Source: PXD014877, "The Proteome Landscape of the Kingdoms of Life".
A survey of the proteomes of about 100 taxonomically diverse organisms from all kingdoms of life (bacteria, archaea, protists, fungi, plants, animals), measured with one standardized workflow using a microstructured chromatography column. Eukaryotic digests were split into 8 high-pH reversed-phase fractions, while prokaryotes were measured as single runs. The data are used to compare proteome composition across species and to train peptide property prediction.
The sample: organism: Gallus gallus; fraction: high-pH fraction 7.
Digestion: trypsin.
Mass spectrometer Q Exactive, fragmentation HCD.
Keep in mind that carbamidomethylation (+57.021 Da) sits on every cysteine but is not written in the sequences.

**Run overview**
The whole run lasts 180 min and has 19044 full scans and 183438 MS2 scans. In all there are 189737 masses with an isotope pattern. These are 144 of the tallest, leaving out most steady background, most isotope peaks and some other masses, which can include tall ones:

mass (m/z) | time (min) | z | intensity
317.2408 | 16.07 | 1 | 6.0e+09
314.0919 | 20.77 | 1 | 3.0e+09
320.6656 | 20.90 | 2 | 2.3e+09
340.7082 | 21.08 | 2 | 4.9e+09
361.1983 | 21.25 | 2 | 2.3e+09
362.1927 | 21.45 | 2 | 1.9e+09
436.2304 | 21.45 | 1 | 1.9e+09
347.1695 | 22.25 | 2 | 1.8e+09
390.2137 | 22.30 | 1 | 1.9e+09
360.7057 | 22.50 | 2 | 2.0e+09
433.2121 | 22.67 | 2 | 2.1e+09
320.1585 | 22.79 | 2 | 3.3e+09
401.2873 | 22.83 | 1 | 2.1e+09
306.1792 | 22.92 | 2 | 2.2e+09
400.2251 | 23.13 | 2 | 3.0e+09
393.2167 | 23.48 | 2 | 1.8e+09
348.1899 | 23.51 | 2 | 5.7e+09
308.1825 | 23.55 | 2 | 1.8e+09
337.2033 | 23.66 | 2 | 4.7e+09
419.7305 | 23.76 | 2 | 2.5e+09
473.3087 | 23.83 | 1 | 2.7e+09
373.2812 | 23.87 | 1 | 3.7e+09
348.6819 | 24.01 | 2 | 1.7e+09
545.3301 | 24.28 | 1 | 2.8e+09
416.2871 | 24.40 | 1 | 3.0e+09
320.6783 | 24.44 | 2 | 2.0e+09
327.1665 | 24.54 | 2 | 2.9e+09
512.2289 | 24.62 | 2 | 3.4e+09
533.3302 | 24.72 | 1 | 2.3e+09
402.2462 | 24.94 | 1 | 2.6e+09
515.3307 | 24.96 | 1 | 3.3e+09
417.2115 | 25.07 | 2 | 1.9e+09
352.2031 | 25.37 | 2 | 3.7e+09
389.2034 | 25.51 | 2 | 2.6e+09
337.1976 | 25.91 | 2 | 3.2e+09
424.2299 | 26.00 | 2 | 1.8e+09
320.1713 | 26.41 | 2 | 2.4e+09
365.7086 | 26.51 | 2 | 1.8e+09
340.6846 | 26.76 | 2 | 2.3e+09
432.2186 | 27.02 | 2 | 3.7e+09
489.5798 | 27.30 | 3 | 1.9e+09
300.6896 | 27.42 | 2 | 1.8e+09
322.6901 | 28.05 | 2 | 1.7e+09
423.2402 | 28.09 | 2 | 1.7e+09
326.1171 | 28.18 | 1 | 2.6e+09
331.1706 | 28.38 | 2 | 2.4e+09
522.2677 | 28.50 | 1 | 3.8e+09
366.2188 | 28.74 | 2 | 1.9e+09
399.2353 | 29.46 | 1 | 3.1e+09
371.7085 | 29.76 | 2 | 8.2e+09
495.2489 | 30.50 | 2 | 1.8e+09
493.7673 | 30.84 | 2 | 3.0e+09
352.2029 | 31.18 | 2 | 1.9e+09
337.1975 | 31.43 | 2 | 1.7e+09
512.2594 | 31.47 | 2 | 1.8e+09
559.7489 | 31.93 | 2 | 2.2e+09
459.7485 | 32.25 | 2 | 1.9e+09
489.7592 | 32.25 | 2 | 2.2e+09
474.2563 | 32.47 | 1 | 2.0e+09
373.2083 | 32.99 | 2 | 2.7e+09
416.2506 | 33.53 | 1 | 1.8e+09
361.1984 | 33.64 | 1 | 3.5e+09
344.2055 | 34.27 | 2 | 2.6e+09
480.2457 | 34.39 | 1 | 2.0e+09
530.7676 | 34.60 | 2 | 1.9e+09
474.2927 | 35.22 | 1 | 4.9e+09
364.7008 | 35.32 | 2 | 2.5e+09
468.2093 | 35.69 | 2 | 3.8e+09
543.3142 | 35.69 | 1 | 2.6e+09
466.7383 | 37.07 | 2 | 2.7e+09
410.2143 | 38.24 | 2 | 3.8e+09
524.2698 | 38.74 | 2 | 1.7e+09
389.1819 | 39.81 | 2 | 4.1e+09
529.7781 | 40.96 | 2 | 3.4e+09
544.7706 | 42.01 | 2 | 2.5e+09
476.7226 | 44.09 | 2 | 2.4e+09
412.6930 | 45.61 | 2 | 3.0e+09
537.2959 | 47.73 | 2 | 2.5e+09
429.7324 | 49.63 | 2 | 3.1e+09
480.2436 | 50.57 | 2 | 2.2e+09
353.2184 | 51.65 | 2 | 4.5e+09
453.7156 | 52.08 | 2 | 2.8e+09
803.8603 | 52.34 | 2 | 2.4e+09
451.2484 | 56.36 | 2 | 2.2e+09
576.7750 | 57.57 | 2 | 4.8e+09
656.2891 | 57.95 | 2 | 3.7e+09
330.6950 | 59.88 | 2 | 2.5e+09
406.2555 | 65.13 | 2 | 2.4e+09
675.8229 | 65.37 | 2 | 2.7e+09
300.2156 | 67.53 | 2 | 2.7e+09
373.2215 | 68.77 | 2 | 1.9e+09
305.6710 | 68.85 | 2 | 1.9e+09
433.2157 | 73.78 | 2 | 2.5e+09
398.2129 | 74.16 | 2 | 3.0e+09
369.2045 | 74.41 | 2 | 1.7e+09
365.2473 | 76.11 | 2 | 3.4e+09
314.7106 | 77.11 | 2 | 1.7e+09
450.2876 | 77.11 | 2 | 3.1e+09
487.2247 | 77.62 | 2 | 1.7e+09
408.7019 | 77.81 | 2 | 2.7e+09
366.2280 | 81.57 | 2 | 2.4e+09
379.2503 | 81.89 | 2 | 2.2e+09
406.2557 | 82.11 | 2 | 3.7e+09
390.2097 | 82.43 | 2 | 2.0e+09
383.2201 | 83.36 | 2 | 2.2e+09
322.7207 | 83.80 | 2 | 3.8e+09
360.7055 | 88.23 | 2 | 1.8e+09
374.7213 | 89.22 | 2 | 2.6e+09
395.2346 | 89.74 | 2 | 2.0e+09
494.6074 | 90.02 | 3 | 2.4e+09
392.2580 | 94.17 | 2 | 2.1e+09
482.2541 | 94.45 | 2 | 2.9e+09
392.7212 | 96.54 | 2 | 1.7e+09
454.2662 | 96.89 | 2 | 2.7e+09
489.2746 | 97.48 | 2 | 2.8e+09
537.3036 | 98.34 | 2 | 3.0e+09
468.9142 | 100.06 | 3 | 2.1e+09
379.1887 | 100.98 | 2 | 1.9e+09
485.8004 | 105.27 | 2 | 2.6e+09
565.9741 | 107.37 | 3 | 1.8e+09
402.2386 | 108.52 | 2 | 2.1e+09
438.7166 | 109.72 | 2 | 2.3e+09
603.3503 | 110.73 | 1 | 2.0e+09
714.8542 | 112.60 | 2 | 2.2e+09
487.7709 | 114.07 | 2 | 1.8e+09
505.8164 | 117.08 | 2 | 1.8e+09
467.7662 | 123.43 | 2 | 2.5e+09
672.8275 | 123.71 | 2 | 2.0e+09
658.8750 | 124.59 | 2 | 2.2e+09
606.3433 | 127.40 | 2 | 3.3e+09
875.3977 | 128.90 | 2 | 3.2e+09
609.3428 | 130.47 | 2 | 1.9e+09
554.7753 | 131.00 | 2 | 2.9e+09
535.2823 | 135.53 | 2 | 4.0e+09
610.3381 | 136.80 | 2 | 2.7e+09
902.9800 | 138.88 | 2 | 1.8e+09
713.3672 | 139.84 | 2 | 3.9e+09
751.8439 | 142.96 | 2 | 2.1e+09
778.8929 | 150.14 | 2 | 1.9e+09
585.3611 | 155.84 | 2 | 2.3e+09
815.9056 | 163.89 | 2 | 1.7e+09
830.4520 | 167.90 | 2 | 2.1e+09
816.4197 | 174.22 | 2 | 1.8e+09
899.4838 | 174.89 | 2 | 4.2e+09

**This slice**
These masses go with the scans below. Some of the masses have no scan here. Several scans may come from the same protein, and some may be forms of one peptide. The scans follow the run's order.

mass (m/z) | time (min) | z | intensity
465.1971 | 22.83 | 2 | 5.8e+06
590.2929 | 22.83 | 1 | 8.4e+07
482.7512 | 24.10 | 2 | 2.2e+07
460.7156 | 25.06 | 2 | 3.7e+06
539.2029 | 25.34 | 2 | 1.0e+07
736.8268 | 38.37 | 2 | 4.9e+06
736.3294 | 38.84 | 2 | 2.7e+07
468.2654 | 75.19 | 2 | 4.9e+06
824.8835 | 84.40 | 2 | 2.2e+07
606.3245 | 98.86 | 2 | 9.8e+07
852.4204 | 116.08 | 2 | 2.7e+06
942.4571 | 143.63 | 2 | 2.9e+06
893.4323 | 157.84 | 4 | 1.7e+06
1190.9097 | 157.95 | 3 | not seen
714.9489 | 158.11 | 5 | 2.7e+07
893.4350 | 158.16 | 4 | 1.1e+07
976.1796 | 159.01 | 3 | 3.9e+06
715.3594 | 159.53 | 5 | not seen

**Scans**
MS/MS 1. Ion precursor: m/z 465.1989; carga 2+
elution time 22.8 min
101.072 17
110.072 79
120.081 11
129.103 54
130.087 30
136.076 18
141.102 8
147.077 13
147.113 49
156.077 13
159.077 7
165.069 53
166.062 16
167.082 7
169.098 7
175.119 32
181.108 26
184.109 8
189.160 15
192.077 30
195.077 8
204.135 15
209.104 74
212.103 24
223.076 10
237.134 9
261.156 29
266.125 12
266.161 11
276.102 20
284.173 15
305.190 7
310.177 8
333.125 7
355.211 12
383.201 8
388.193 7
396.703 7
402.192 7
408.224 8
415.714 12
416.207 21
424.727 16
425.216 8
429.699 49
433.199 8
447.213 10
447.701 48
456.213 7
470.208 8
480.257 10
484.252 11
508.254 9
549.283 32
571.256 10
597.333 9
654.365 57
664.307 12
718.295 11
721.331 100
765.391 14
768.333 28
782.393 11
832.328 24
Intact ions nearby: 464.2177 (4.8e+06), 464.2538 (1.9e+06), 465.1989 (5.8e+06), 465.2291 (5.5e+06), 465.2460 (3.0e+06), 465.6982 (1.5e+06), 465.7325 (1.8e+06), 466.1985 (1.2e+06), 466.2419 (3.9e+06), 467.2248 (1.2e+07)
Peak labels:
  147.113 y1 +K
  310.177 y2 +Y
  470.208 y3 +C
  571.256 y4 +T
  718.295 y5 +M[Oxidation]
  832.328 y6 +N
  212.103 b2 +PN
  129.103 y1-H2O
  130.087 y1-NH3
  768.333 y6-CH4SO
  195.077 b2-NH3
  184.109 a2
  433.199 precursor-CH4SO(2+)
  136.076 imm Y
First choice: PNM[Oxidation]TCYK (highly likely, 90%)

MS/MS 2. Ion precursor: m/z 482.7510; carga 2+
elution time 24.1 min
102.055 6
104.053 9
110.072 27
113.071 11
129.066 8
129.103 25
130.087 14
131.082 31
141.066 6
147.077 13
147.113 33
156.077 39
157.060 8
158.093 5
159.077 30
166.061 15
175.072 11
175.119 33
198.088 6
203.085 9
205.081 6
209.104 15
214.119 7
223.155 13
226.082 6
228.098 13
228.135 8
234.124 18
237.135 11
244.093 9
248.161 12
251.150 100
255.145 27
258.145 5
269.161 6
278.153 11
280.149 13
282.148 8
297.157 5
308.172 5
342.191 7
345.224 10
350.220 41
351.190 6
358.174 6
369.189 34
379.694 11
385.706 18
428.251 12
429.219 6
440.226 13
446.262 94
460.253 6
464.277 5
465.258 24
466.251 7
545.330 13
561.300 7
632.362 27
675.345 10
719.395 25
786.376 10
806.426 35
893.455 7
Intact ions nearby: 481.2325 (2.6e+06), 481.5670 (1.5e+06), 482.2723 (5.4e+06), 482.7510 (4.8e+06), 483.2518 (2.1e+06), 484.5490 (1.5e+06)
Peak labels:
  147.113 y1 +K
  248.161 y2 +T
  446.262 y4 +PT
  545.330 y5 +V
  632.362 y6 +S
  719.395 y7 +S
  806.426 y8 +S
  893.455 y9 +S
  159.077 b2 +AS
  129.103 y1-H2O
  130.087 y1-NH3
  428.251 y4-H2O
  308.172 y6-NH3(2+)
  141.066 b2-H2O
  228.098 b3-H2O
  131.082 a2
First choice: ASSSSVPTTK (almost certain, 99%)

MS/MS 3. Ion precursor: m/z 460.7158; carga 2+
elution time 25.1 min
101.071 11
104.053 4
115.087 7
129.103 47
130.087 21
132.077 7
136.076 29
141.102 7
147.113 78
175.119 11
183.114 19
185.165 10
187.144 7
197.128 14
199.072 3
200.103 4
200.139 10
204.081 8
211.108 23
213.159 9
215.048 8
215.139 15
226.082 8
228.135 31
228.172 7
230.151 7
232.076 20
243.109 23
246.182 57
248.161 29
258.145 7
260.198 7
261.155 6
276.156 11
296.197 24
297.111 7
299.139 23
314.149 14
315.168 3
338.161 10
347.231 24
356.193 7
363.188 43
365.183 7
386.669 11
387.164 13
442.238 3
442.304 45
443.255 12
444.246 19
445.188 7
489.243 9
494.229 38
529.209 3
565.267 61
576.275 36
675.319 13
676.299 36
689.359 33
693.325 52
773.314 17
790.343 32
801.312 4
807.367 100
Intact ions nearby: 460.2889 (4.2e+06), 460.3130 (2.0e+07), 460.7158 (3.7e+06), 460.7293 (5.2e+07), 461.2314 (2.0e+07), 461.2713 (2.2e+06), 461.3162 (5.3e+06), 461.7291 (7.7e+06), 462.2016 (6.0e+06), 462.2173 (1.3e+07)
Peak labels: nothing assigned
First choice: unknown

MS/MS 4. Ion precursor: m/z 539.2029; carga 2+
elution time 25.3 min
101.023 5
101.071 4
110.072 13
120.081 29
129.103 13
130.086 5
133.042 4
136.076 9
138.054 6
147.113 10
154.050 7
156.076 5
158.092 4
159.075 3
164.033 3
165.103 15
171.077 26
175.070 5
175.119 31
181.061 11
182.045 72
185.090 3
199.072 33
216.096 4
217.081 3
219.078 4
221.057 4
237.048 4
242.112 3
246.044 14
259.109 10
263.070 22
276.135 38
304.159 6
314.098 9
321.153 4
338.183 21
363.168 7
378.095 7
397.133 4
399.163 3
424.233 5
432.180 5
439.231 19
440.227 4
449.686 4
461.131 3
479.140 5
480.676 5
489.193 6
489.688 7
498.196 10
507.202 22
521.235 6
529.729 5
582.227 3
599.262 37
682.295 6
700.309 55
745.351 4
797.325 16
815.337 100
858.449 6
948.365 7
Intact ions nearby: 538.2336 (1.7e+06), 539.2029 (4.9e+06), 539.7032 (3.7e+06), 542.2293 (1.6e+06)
Peak labels:
  175.119 y1 +R
  338.183 y2 +Y
  439.231 y3 +T
  599.262 y4 +C
  700.309 y5 +T
  815.337 y6 +D
  263.070 b2 +DM[Oxidation]
  378.095 b3 +D
  158.092 y1-NH3
  321.153 y2-NH3
  682.295 y5-H2O
  797.325 y6-H2O
  399.163 y6-H2O(2+)
  199.072 b2-CH4SO
  314.098 b3-CH4SO
  461.131 b4-H2O
  507.202 precursor-CH4SO(2+)
  217.081 internal-DT
  133.042 imm C(cam)
  136.076 imm Y
First choice: DM[Oxidation]DTCTYR (almost certain, 99%)

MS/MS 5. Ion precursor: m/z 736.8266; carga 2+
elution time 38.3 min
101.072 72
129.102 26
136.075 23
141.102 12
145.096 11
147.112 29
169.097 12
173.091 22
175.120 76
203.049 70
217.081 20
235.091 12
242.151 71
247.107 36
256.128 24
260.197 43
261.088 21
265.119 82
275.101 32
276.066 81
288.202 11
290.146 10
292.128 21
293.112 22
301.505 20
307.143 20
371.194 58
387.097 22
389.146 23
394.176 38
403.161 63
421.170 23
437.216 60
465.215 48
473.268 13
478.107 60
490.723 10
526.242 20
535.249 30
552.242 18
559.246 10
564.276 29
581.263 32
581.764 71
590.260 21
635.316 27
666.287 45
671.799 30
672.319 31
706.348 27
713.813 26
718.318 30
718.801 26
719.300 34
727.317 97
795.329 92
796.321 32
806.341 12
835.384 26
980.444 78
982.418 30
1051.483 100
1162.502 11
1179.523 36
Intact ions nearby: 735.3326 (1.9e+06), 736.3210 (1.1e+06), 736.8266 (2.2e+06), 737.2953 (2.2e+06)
Peak labels:
  147.112 y1 +K
  307.143 y2 +C
  394.176 y3 +S
  465.215 y4 +A
  564.276 y5 +V
  635.316 y6 +A
  706.348 y7 +A
  835.384 y8 +E
  982.418 y9 +M[Oxidation]
  173.091 b2 +AT
  129.102 y1-H2O
  256.128 b3-H2O
  145.096 a2
  727.317 precursor-H2O(2+)
First choice: ATTSEM[Oxidation]EAAVASCK as its M+1 isotope (almost certain, 99%)

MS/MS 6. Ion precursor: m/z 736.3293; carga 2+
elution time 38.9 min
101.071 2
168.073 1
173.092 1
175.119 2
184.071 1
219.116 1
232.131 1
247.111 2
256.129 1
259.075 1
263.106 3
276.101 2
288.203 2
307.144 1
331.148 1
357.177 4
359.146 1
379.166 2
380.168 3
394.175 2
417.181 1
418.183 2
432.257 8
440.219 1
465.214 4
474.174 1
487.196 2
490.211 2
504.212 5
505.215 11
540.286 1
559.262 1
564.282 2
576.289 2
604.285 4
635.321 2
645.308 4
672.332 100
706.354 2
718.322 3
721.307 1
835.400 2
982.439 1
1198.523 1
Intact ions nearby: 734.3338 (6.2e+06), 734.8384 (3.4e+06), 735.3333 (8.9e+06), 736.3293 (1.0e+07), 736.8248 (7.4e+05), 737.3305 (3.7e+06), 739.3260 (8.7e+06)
Peak labels:
  307.144 y2 +CK
  394.175 y3 +S
  465.214 y4 +A
  564.282 y5 +V
  635.321 y6 +A
  706.354 y7 +A
  835.400 y8 +E
  982.439 y9 +M[Oxidation]
  1198.523 y11 +SE
  173.092 b2 +AT
  490.211 b5 +TSE
  256.129 b3-H2O
First choice: ATTSEM[Oxidation]EAAVASCK (highly likely, 90%)

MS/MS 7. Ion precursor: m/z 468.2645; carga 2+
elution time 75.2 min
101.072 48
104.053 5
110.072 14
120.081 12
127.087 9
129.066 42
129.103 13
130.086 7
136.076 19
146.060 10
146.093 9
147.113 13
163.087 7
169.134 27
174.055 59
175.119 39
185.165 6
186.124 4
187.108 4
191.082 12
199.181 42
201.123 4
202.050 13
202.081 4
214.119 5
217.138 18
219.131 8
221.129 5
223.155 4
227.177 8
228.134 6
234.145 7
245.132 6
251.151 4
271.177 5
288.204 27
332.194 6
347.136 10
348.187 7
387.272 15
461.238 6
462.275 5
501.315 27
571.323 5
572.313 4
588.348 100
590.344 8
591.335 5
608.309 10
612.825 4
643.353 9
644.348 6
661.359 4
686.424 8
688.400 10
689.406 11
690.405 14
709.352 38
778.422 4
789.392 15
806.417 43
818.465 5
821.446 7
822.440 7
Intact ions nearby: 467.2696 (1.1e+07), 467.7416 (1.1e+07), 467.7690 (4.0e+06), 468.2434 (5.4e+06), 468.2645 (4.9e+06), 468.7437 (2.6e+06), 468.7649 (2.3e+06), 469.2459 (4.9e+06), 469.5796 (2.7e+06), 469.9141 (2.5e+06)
Peak labels:
  147.113 y1 +K
  332.194 y3 +QG
  461.238 y4 +E
  608.309 y5 +F
  709.352 y6 +T
  822.440 y7 +I
  227.177 b2 +LI
  129.103 y1-H2O
  130.086 y1-NH3
  186.124 y2-H2O
  187.108 y2-NH3
  199.181 a2
  101.072 imm Q
  120.081 imm F
First choice: LITFEQGK (highly likely, 95%)

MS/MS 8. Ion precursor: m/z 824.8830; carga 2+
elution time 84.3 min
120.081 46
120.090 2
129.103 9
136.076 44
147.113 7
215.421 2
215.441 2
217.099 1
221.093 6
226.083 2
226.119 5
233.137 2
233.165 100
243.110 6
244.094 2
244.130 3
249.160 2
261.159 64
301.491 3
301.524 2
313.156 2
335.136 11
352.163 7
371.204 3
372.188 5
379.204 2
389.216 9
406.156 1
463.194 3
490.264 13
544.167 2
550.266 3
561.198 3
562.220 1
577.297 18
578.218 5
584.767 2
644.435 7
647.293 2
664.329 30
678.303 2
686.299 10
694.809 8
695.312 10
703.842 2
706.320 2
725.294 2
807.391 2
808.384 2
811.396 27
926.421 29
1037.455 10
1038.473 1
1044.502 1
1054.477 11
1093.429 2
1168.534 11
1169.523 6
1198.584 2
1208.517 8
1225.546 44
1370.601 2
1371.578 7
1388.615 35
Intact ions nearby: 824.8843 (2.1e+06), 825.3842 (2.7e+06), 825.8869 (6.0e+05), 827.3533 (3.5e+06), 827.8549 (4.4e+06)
Peak labels:
  147.113 y1 +K
  389.216 y3 +QN
  490.264 y4 +T
  577.297 y5 +S
  664.329 y6 +S
  811.396 y7 +F
  926.421 y8 +D
  1054.477 y9 +Q
  1168.534 y10 +N
  584.767 y10(2+)
  1225.546 y11 +G
  694.809 y12(2+) +Y
  261.159 b2 +FI
  1388.615 b12
  129.103 y1-H2O
  244.130 y2-NH3
  371.204 y3-H2O
  372.188 y3-NH3
  647.293 y6-NH3
  1037.455 y9-NH3
  1208.517 y11-NH3
  686.299 y12-NH3(2+)
  706.320 b6-NH3
  1370.601 b12-H2O
  1371.578 b12-NH3
  233.165 a2
  221.093 internal-YG
  243.110 internal-NQ
  244.094 internal-QD
  335.136 internal-YGN
  463.194 internal-YGNQ
  120.081 imm F
  136.076 imm Y
  695.312 y12(2+) isotope
First choice: FIYGNQDFSSTQNK (almost certain, 99%)

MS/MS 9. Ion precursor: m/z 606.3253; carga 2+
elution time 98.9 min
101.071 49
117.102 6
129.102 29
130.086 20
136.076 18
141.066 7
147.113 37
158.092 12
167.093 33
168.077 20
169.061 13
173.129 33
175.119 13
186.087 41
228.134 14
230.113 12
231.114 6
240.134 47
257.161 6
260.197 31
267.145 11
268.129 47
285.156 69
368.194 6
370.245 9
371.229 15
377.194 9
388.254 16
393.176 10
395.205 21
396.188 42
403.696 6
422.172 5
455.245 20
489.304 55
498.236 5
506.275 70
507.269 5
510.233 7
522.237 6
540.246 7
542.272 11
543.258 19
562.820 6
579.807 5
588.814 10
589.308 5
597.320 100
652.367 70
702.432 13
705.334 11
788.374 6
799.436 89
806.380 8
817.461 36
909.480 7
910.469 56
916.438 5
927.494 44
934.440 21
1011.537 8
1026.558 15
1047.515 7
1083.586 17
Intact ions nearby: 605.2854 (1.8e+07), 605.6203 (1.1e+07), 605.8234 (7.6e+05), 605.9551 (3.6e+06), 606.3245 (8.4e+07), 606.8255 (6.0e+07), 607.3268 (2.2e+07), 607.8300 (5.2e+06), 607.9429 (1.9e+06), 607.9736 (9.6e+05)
Peak labels:
  147.113 y1 +K
  260.197 y2 +L
  388.254 y3 +Q
  489.304 y4 +T
  652.367 y5 +Y
  799.436 y6 +F
  927.494 y7 +Q
  1026.558 y8 +V
  1083.586 y9 +G
  186.087 b2 +QG
  285.156 b3 +V
  129.102 y1-H2O
  130.086 y1-NH3
  370.245 y3-H2O
  371.229 y3-NH3
  909.480 y7-H2O
  910.469 y7-NH3
  455.245 y7-H2O(2+)
  168.077 b2-H2O
  169.061 b2-NH3
  267.145 b3-H2O
  268.129 b3-NH3
  395.205 b4-H2O
  396.188 b4-NH3
  542.272 b5-H2O
  543.258 b5-NH3
  705.334 b6-H2O
  806.380 b7-H2O
  934.440 b8-H2O
  101.071 a1
  158.092 a2
  257.161 a3
  597.320 precursor-H2O(2+)
  228.134 internal-VQ
  230.113 internal-TQ
  393.176 internal-YTQ
  540.246 internal-QFYT
  136.076 imm Y
First choice: QGVQFYTQLK (almost certain, 99%)

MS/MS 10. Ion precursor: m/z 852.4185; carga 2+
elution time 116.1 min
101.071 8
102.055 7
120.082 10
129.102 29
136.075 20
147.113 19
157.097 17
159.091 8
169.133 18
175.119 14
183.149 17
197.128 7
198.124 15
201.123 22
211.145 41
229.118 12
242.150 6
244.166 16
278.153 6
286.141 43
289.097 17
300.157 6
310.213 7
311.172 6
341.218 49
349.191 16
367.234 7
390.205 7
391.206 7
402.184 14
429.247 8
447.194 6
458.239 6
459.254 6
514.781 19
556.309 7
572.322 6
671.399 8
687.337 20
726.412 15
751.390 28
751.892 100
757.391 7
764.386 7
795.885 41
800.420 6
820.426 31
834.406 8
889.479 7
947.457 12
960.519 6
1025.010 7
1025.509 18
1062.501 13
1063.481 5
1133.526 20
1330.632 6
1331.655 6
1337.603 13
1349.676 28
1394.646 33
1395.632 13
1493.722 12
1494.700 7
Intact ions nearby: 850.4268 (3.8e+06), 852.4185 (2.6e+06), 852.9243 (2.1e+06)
Peak labels:
  147.113 y1 +K
  429.247 y4 +GPQ
  687.337 y7 +GSN
  947.457 y9 +LM[Oxidation]
  1062.501 y10 +D
  1133.526 y11 +A
  1337.603 y13 +GF
  1394.646 y14 +G
  1493.722 y15 +V
  795.885 y16(2+) +P
  211.145 b2 +LP
  310.213 b3 +V
  367.234 b4 +G
  757.391 b8
  129.102 y1-H2O
  183.149 a2
  820.426 precursor-CH4SO(2+)
  300.157 internal-ADL
  311.172 internal-PVGG
  447.194 internal-ADLM[Oxidation]
  458.239 internal-PVGGF
  101.071 imm Q
  120.082 imm F
First choice: LPVGGFADLM[Oxidation]GSNGPQK (highly likely, 90%)

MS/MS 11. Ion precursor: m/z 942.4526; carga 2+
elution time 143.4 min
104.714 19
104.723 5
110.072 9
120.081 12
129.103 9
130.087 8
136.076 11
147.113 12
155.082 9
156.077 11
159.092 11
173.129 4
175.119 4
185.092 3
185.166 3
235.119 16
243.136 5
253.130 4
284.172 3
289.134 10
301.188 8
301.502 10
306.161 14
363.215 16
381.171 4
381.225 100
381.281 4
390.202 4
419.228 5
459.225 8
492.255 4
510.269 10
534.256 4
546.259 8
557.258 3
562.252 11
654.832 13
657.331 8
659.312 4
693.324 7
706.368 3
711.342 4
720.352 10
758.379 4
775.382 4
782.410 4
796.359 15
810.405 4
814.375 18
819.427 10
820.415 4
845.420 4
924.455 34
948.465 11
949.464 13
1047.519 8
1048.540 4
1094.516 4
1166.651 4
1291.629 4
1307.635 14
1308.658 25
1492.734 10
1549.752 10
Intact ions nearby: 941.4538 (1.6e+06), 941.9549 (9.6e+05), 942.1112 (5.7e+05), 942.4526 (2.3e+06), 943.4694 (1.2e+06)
Peak labels:
  147.113 y1 +K
  419.228 y4 +GQS
  534.256 y5 +D
  720.352 y7 +SV
  819.427 y8 +V
  948.465 y9 +E
  1047.519 y10 +V
  1307.635 y12 +PY
  129.103 y1-H2O
  130.087 y1-NH3
  557.258 b5-H2O
  306.161 a2
  120.081 imm F
  136.076 imm Y
  159.092 imm W
  949.464 y9 isotope
First choice: WFGPSPYVEVSVDGQSK as its M+2 isotope (highly likely, 90%)

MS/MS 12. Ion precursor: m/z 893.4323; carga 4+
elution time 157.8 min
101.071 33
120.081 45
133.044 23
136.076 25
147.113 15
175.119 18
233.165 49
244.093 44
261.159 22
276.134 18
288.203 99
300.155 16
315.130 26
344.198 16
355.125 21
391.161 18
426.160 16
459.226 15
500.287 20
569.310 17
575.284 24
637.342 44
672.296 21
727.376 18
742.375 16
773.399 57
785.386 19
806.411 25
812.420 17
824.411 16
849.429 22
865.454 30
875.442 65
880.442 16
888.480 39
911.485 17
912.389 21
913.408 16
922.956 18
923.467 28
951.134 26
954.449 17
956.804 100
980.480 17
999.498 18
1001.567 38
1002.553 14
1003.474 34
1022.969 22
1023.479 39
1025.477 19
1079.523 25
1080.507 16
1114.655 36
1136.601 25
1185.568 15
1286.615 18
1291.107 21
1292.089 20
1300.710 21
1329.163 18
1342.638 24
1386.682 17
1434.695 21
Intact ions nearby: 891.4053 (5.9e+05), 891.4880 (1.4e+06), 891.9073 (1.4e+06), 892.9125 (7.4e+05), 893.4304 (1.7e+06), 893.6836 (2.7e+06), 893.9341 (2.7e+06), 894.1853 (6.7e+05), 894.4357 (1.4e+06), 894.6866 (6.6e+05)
Peak labels:
  175.119 y1 +R
  288.203 y2 +I
  500.287 y4 +PD
  637.342 y5 +H
  912.389 y7 +CD
  1025.477 y8 +I
  1286.615 y10 +NF
  954.449 y16(2+)
  1022.969 y17(2+) +H
  1079.523 y18(2+) +I
  1434.695 y25(2+)
  956.804 y25(3+)
  980.480 y26(3+) +A
  999.498 y27(3+) +G
  261.159 b2 +LF
  575.284 b5 +QDA
  849.429 b24(3+)
  233.165 a2
  244.093 internal-DAG
  300.155 internal-EAV
  315.130 internal-QDA
  391.161 internal-FQD
  101.071 imm Q
  120.081 imm F
  133.044 imm C(cam)
  1023.479 y17(2+) isotope
First choice: LFQDAGAPDGTLNIIHGQHEAVNFICDHPDIR (highly likely, 90%)

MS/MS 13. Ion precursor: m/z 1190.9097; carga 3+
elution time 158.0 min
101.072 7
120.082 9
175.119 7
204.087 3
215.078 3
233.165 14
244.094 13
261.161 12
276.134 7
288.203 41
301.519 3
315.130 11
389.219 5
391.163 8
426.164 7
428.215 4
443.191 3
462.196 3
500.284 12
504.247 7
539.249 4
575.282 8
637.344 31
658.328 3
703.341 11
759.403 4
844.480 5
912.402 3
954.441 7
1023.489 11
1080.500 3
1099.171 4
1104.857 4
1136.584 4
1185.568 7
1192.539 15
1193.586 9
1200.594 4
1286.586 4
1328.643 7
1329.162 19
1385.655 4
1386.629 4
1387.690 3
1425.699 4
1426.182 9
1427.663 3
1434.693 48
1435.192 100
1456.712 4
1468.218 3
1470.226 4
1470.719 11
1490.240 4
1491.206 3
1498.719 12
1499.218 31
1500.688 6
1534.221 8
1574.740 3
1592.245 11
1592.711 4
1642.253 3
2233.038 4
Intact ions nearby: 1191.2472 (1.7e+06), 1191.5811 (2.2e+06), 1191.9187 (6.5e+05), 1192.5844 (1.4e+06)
Same neutral mass as scan 12, at another charge and at about the same time. Recurring here: that scan's b5, y1, y2, y4, y5, y7, y16(2+) and y25(2+).
Peak labels:
  175.119 y1 +R
  288.203 y2 +I
  500.284 y4 +PD
  637.344 y5 +H
  912.402 y7 +CD
  1286.586 y10 +NFI
  1385.655 y11 +V
  1456.712 y12 +A
  954.441 y16(2+)
  1328.643 y23(2+)
  1434.693 y25(2+) +PD
  1470.226 y26(2+) +A
  1498.719 y27(2+) +G
  1534.221 y28(2+) +A
  261.161 b2 +LF
  389.219 b3 +Q
  504.247 b4 +D
  575.282 b5 +A
  703.341 b7 +GA
  1642.253 b30(2+)
  1425.699 y25-H2O(2+)
  1426.182 y25-NH3(2+)
  1490.240 y27-NH3(2+)
  233.165 a2
  244.094 internal-QD
  276.134 internal-FQ
  315.130 internal-QDA
  391.163 internal-FQD
  462.196 internal-FQDA
  101.072 imm Q
  120.082 imm F
  1435.192 y25(2+) isotope
  1470.719 y26(2+) isotope
  1499.218 y27(2+) isotope
First choice: LFQDAGAPDGTLNIIHGQHEAVNFICDHPDIR (almost certain, 99%)

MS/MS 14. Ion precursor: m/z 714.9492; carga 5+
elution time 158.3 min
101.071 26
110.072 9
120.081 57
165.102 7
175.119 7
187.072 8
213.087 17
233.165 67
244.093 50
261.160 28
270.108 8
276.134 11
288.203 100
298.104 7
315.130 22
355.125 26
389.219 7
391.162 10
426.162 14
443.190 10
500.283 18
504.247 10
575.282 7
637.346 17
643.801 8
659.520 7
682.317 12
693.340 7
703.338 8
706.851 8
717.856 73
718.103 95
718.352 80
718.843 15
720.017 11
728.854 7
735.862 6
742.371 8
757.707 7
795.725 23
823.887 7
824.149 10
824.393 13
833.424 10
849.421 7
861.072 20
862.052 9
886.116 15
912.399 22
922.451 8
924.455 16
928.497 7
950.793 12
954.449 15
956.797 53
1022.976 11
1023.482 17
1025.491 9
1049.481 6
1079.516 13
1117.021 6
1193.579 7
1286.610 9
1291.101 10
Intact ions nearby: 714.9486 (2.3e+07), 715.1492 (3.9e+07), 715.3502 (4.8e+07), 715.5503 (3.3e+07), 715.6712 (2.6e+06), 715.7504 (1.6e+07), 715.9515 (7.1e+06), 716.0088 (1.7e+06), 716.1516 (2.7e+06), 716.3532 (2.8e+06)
Same neutral mass as scan 13, in a different charge state and at about the same time. The peaks in common include scan 13's b7, y1, y2, y4, y5, y7, y10 and y16(2+).
Peak labels:
  175.119 y1 +R
  288.203 y2 +I
  500.283 y4 +PD
  637.346 y5 +H
  912.399 y7 +CD
  1025.491 y8 +I
  1286.610 y10 +NF
  643.801 y10(2+)
  693.340 y11(2+) +V
  728.854 y12(2+) +A
  954.449 y16(2+)
  1022.976 y17(2+) +H
  682.317 y17(3+)
  1079.516 y18(2+) +I
  720.017 y18(3+)
  757.707 y19(3+) +I
  795.725 y20(3+) +N
  833.424 y21(3+) +L
  886.116 y23(3+) +GT
  924.455 y24(3+) +D
  956.797 y25(3+) +P
  261.160 b2 +LF
  389.219 b3 +Q
  504.247 b4 +D
  575.282 b5 +A
  703.338 b7 +GA
  849.421 b24(3+)
  233.165 a2
  187.072 internal-DA
  213.087 internal-PD
  244.093 internal-QD
  270.108 internal-PDG
  276.134 internal-FQ
  315.130 internal-QDA
  391.162 internal-FQD
  101.071 imm Q
  110.072 imm H
  120.081 imm F
  1023.482 y17(2+) isotope
First choice: LFQDAGAPDGTLNIIHGQHEAVNFICDHPDIR (almost certain, 99%)

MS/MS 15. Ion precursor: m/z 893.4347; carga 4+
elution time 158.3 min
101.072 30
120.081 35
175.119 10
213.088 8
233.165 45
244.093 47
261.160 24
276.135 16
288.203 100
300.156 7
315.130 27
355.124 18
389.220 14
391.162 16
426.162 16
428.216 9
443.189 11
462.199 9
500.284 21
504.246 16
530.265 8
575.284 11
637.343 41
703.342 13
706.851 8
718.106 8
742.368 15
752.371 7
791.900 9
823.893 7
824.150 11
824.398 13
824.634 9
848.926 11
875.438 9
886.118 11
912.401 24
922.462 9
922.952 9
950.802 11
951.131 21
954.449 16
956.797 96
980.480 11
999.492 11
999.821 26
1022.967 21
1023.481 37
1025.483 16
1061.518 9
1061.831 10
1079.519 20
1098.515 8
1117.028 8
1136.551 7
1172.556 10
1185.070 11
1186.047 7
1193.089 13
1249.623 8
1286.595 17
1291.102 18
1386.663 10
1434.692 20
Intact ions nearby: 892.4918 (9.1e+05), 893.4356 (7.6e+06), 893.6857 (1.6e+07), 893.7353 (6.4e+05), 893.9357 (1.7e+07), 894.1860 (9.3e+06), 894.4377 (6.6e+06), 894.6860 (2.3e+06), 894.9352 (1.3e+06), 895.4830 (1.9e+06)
The same neutral mass as scan 14, at another charge and at about the same time. The peaks in common include that scan's y5, y7, y8, y10, y16(2+), y17(2+), y18(2+) and y25(3+).
Peak labels:
  175.119 y1 +R
  288.203 y2 +I
  500.284 y4 +PD
  637.343 y5 +H
  752.371 y6 +D
  912.401 y7 +C
  1025.483 y8 +I
  1172.556 y9 +F
  1286.595 y10 +N
  954.449 y16(2+)
  1022.967 y17(2+) +H
  1079.519 y18(2+) +I
  1193.089 y20(2+) +NI
  1249.623 y21(2+) +L
  1434.692 y25(2+)
  956.797 y25(3+)
  980.480 y26(3+) +A
  999.492 y27(3+) +G
  1061.518 y29(3+) +DA
  261.160 b2 +LF
  389.220 b3 +Q
  504.246 b4 +D
  575.284 b5 +A
  703.342 b7 +GA
  233.165 a2
  213.088 internal-PD
  244.093 internal-QD
  276.135 internal-FQ
  300.156 internal-EAV
  315.130 internal-QDA
  391.162 internal-FQD
  462.199 internal-FQDA
  101.072 imm Q
  120.081 imm F
  999.821 y27(3+) isotope
First choice: LFQDAGAPDGTLNIIHGQHEAVNFICDHPDIR (almost certain, 99%)

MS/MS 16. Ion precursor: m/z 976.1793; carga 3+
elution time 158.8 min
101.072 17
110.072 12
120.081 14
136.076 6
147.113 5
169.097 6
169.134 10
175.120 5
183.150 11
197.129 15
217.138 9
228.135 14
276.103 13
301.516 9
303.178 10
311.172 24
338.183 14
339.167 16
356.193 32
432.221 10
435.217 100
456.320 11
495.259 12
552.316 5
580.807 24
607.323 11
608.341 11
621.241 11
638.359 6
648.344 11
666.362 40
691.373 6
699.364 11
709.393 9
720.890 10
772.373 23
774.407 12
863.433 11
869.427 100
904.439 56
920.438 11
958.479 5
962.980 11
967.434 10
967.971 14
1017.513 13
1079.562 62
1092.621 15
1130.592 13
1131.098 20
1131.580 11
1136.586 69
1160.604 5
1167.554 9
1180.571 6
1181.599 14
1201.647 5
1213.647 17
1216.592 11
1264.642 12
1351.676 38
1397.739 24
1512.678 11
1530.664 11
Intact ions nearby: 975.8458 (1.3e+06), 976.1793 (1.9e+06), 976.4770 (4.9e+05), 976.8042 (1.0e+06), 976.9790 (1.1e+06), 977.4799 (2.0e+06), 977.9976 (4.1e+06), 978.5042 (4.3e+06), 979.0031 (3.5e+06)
Peak labels:
  175.120 y1 +R
  303.178 y2 +Q
  432.221 y3 +E
  772.373 y6 +PGW
  869.427 y7 +P
  435.217 y7(2+)
  1079.562 y9 +PL
  1136.586 y10 +G
  1264.642 y11 +Q
  1351.676 y12 +S
  1130.592 y21(2+)
  228.135 b2 +QV
  356.193 b3 +Q
  552.316 b5 +PV
  666.362 b6 +N
  1160.604 b11
  338.183 b3-H2O
  339.167 b3-NH3
  648.344 b6-H2O
  101.072 a1
  638.359 a6
  169.134 internal-PV-CO
  197.129 internal-PV
  311.172 internal-PVN
  495.259 internal-PPTQA
  608.341 internal-PPTQAL
  1131.098 y21(2+) isotope
First choice: QVQPVNPPTQALTTVSQGPLPPGWEQR as its M+1 isotope (almost certain, 99%)

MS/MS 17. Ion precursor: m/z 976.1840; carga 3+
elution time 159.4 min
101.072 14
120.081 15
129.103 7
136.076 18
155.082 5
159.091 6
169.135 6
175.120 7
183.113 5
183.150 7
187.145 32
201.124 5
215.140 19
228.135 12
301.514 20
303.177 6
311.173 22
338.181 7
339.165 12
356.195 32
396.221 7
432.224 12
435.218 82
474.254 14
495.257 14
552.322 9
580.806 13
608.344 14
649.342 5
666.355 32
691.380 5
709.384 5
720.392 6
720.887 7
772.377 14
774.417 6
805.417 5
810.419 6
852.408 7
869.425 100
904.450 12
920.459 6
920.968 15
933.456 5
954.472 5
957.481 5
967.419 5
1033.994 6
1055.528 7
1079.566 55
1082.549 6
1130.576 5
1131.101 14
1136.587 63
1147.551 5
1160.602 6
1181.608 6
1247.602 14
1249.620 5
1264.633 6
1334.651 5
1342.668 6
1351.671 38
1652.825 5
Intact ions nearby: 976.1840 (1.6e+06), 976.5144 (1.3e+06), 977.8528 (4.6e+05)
Peak labels:
  175.120 y1 +R
  303.177 y2 +Q
  432.224 y3 +E
  772.377 y6 +PGW
  869.425 y7 +P
  435.218 y7(2+)
  1079.566 y9 +PL
  1136.587 y10 +G
  1264.633 y11 +Q
  1351.671 y12 +S
  1652.825 y15 +TTV
  1130.576 y21(2+)
  228.135 b2 +QV
  356.195 b3 +Q
  552.322 b5 +PV
  666.355 b6 +N
  1160.602 b11
  852.408 y7-NH3
  1247.602 y11-NH3
  1334.651 y12-NH3
  338.181 b3-H2O
  339.165 b3-NH3
  649.342 b6-NH3
  101.072 a1
  155.082 internal-GP
  183.113 internal-TV-H2O
  187.145 internal-LT-CO
  201.124 internal-TV
  215.140 internal-LT
  311.173 internal-PVN
  495.257 internal-PPTQA
  608.344 internal-PPTQAL
  159.091 imm W
First choice: QVQPVNPPTQALTTVSQGPLPPGWEQR as its M+1 isotope (almost certain, 98%)

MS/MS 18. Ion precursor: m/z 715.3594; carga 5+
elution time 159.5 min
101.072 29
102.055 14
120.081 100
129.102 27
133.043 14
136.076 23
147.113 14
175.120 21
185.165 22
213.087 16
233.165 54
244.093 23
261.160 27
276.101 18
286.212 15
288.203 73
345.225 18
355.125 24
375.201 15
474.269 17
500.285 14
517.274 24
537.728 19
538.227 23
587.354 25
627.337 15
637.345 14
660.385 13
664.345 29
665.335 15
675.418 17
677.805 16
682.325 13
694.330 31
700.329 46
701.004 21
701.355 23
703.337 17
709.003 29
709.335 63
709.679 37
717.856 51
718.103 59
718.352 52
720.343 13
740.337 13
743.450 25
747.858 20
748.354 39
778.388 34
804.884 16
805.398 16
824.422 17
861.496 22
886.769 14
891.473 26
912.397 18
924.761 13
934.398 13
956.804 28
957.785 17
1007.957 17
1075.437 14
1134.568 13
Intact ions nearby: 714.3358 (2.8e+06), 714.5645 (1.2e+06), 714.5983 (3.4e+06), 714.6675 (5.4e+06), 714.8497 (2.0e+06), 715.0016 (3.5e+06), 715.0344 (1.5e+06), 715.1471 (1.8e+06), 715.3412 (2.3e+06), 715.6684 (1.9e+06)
Peak labels:
  175.120 y1 +R
  288.203 y2 +I
  500.285 y4 +PD
  637.345 y5 +H
  912.397 y7 +CD
  682.325 y17(3+)
  956.804 y25(3+)
  261.160 b2 +LF
  703.337 b7
  720.343 y12-NH3(2+)
  1134.568 b22-NH3(2+)
  233.165 a2
  244.093 internal-DAG
  375.201 internal-NFI
  474.269 internal-VNFI
  101.072 imm Q
  102.055 imm E
  120.081 imm F
  133.043 imm C(cam)
First choice: LFQDAGAPDGTLNIIHGQHEAVNFICDHPDIR as its M+2 isotope (more likely than not, 65%) / LFQDAGAPDGTLN[Deamidated]IIHGQHEAVNFICDHPDIR as its M+1 isotope (less likely, 5%) / LFQDAGAPDGTLNIIHGQHEAVN[Deamidated]FICDHPDIR as its M+1 isotope (less likely, 5%) / other (less likely, 25%)

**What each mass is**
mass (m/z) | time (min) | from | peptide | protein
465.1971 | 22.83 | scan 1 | PNM[Oxidation]TCYK | ALDH6A1
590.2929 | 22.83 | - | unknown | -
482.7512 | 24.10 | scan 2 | ASSSSVPTTK | ALDH6A1
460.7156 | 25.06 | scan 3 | unknown | -
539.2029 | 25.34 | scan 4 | DM[Oxidation]DTCTYR | ALDH6A1
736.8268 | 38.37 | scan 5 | ATTSEM[Oxidation]EAAVASCK as its M+1 isotope | ALDH6A1
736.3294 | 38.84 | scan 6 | ATTSEM[Oxidation]EAAVASCK | ALDH6A1
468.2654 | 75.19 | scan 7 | LITFEQGK | ALDH6A1
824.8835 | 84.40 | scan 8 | FIYGNQDFSSTQNK | ITCH
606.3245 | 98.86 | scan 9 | QGVQFYTQLK | ALDH6A1
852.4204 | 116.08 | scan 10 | LPVGGFADLM[Oxidation]GSNGPQK | ITCH
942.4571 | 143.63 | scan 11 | WFGPSPYVEVSVDGQSK as its M+2 isotope | ITCH
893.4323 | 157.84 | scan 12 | LFQDAGAPDGTLNIIHGQHEAVNFICDHPDIR | ALDH6A1
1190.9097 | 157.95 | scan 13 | LFQDAGAPDGTLNIIHGQHEAVNFICDHPDIR | ALDH6A1
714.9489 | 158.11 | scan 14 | LFQDAGAPDGTLNIIHGQHEAVNFICDHPDIR | ALDH6A1
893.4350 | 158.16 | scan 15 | LFQDAGAPDGTLNIIHGQHEAVNFICDHPDIR | ALDH6A1
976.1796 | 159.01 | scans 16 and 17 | QVQPVNPPTQALTTVSQGPLPPGWEQR as its M+1 isotope | ITCH
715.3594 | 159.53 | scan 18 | LFQDAGAPDGTLNIIHGQHEAVNFICDHPDIR as its M+2 isotope (uncertain) | ALDH6A1, if the peptide is right

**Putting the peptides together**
- Scans 1, 2, 4, 5, 6, 7, 9, 12, 13, 14 and 15: 7 peptides of Methylmalonate-semialdehyde/malonate-semialdehyde dehydrogenase [acylating], mitochondrial (ALDH6A1, A0A8V0XYN4). These scans cover residues 35-44, 77-90, 125-132, 169-176, 227-258, 412-418 and 504-513 of its 538 residues. Scan 18 may belong here too.
- Scans 8, 10, 11, 16 and 17: 4 peptides of E3 ubiquitin-protein ligase (ITCH, A0A8V0ZZH3). These scans cover residues 35-51, 274-300, 383-396 and 801-817 of its 867 residues.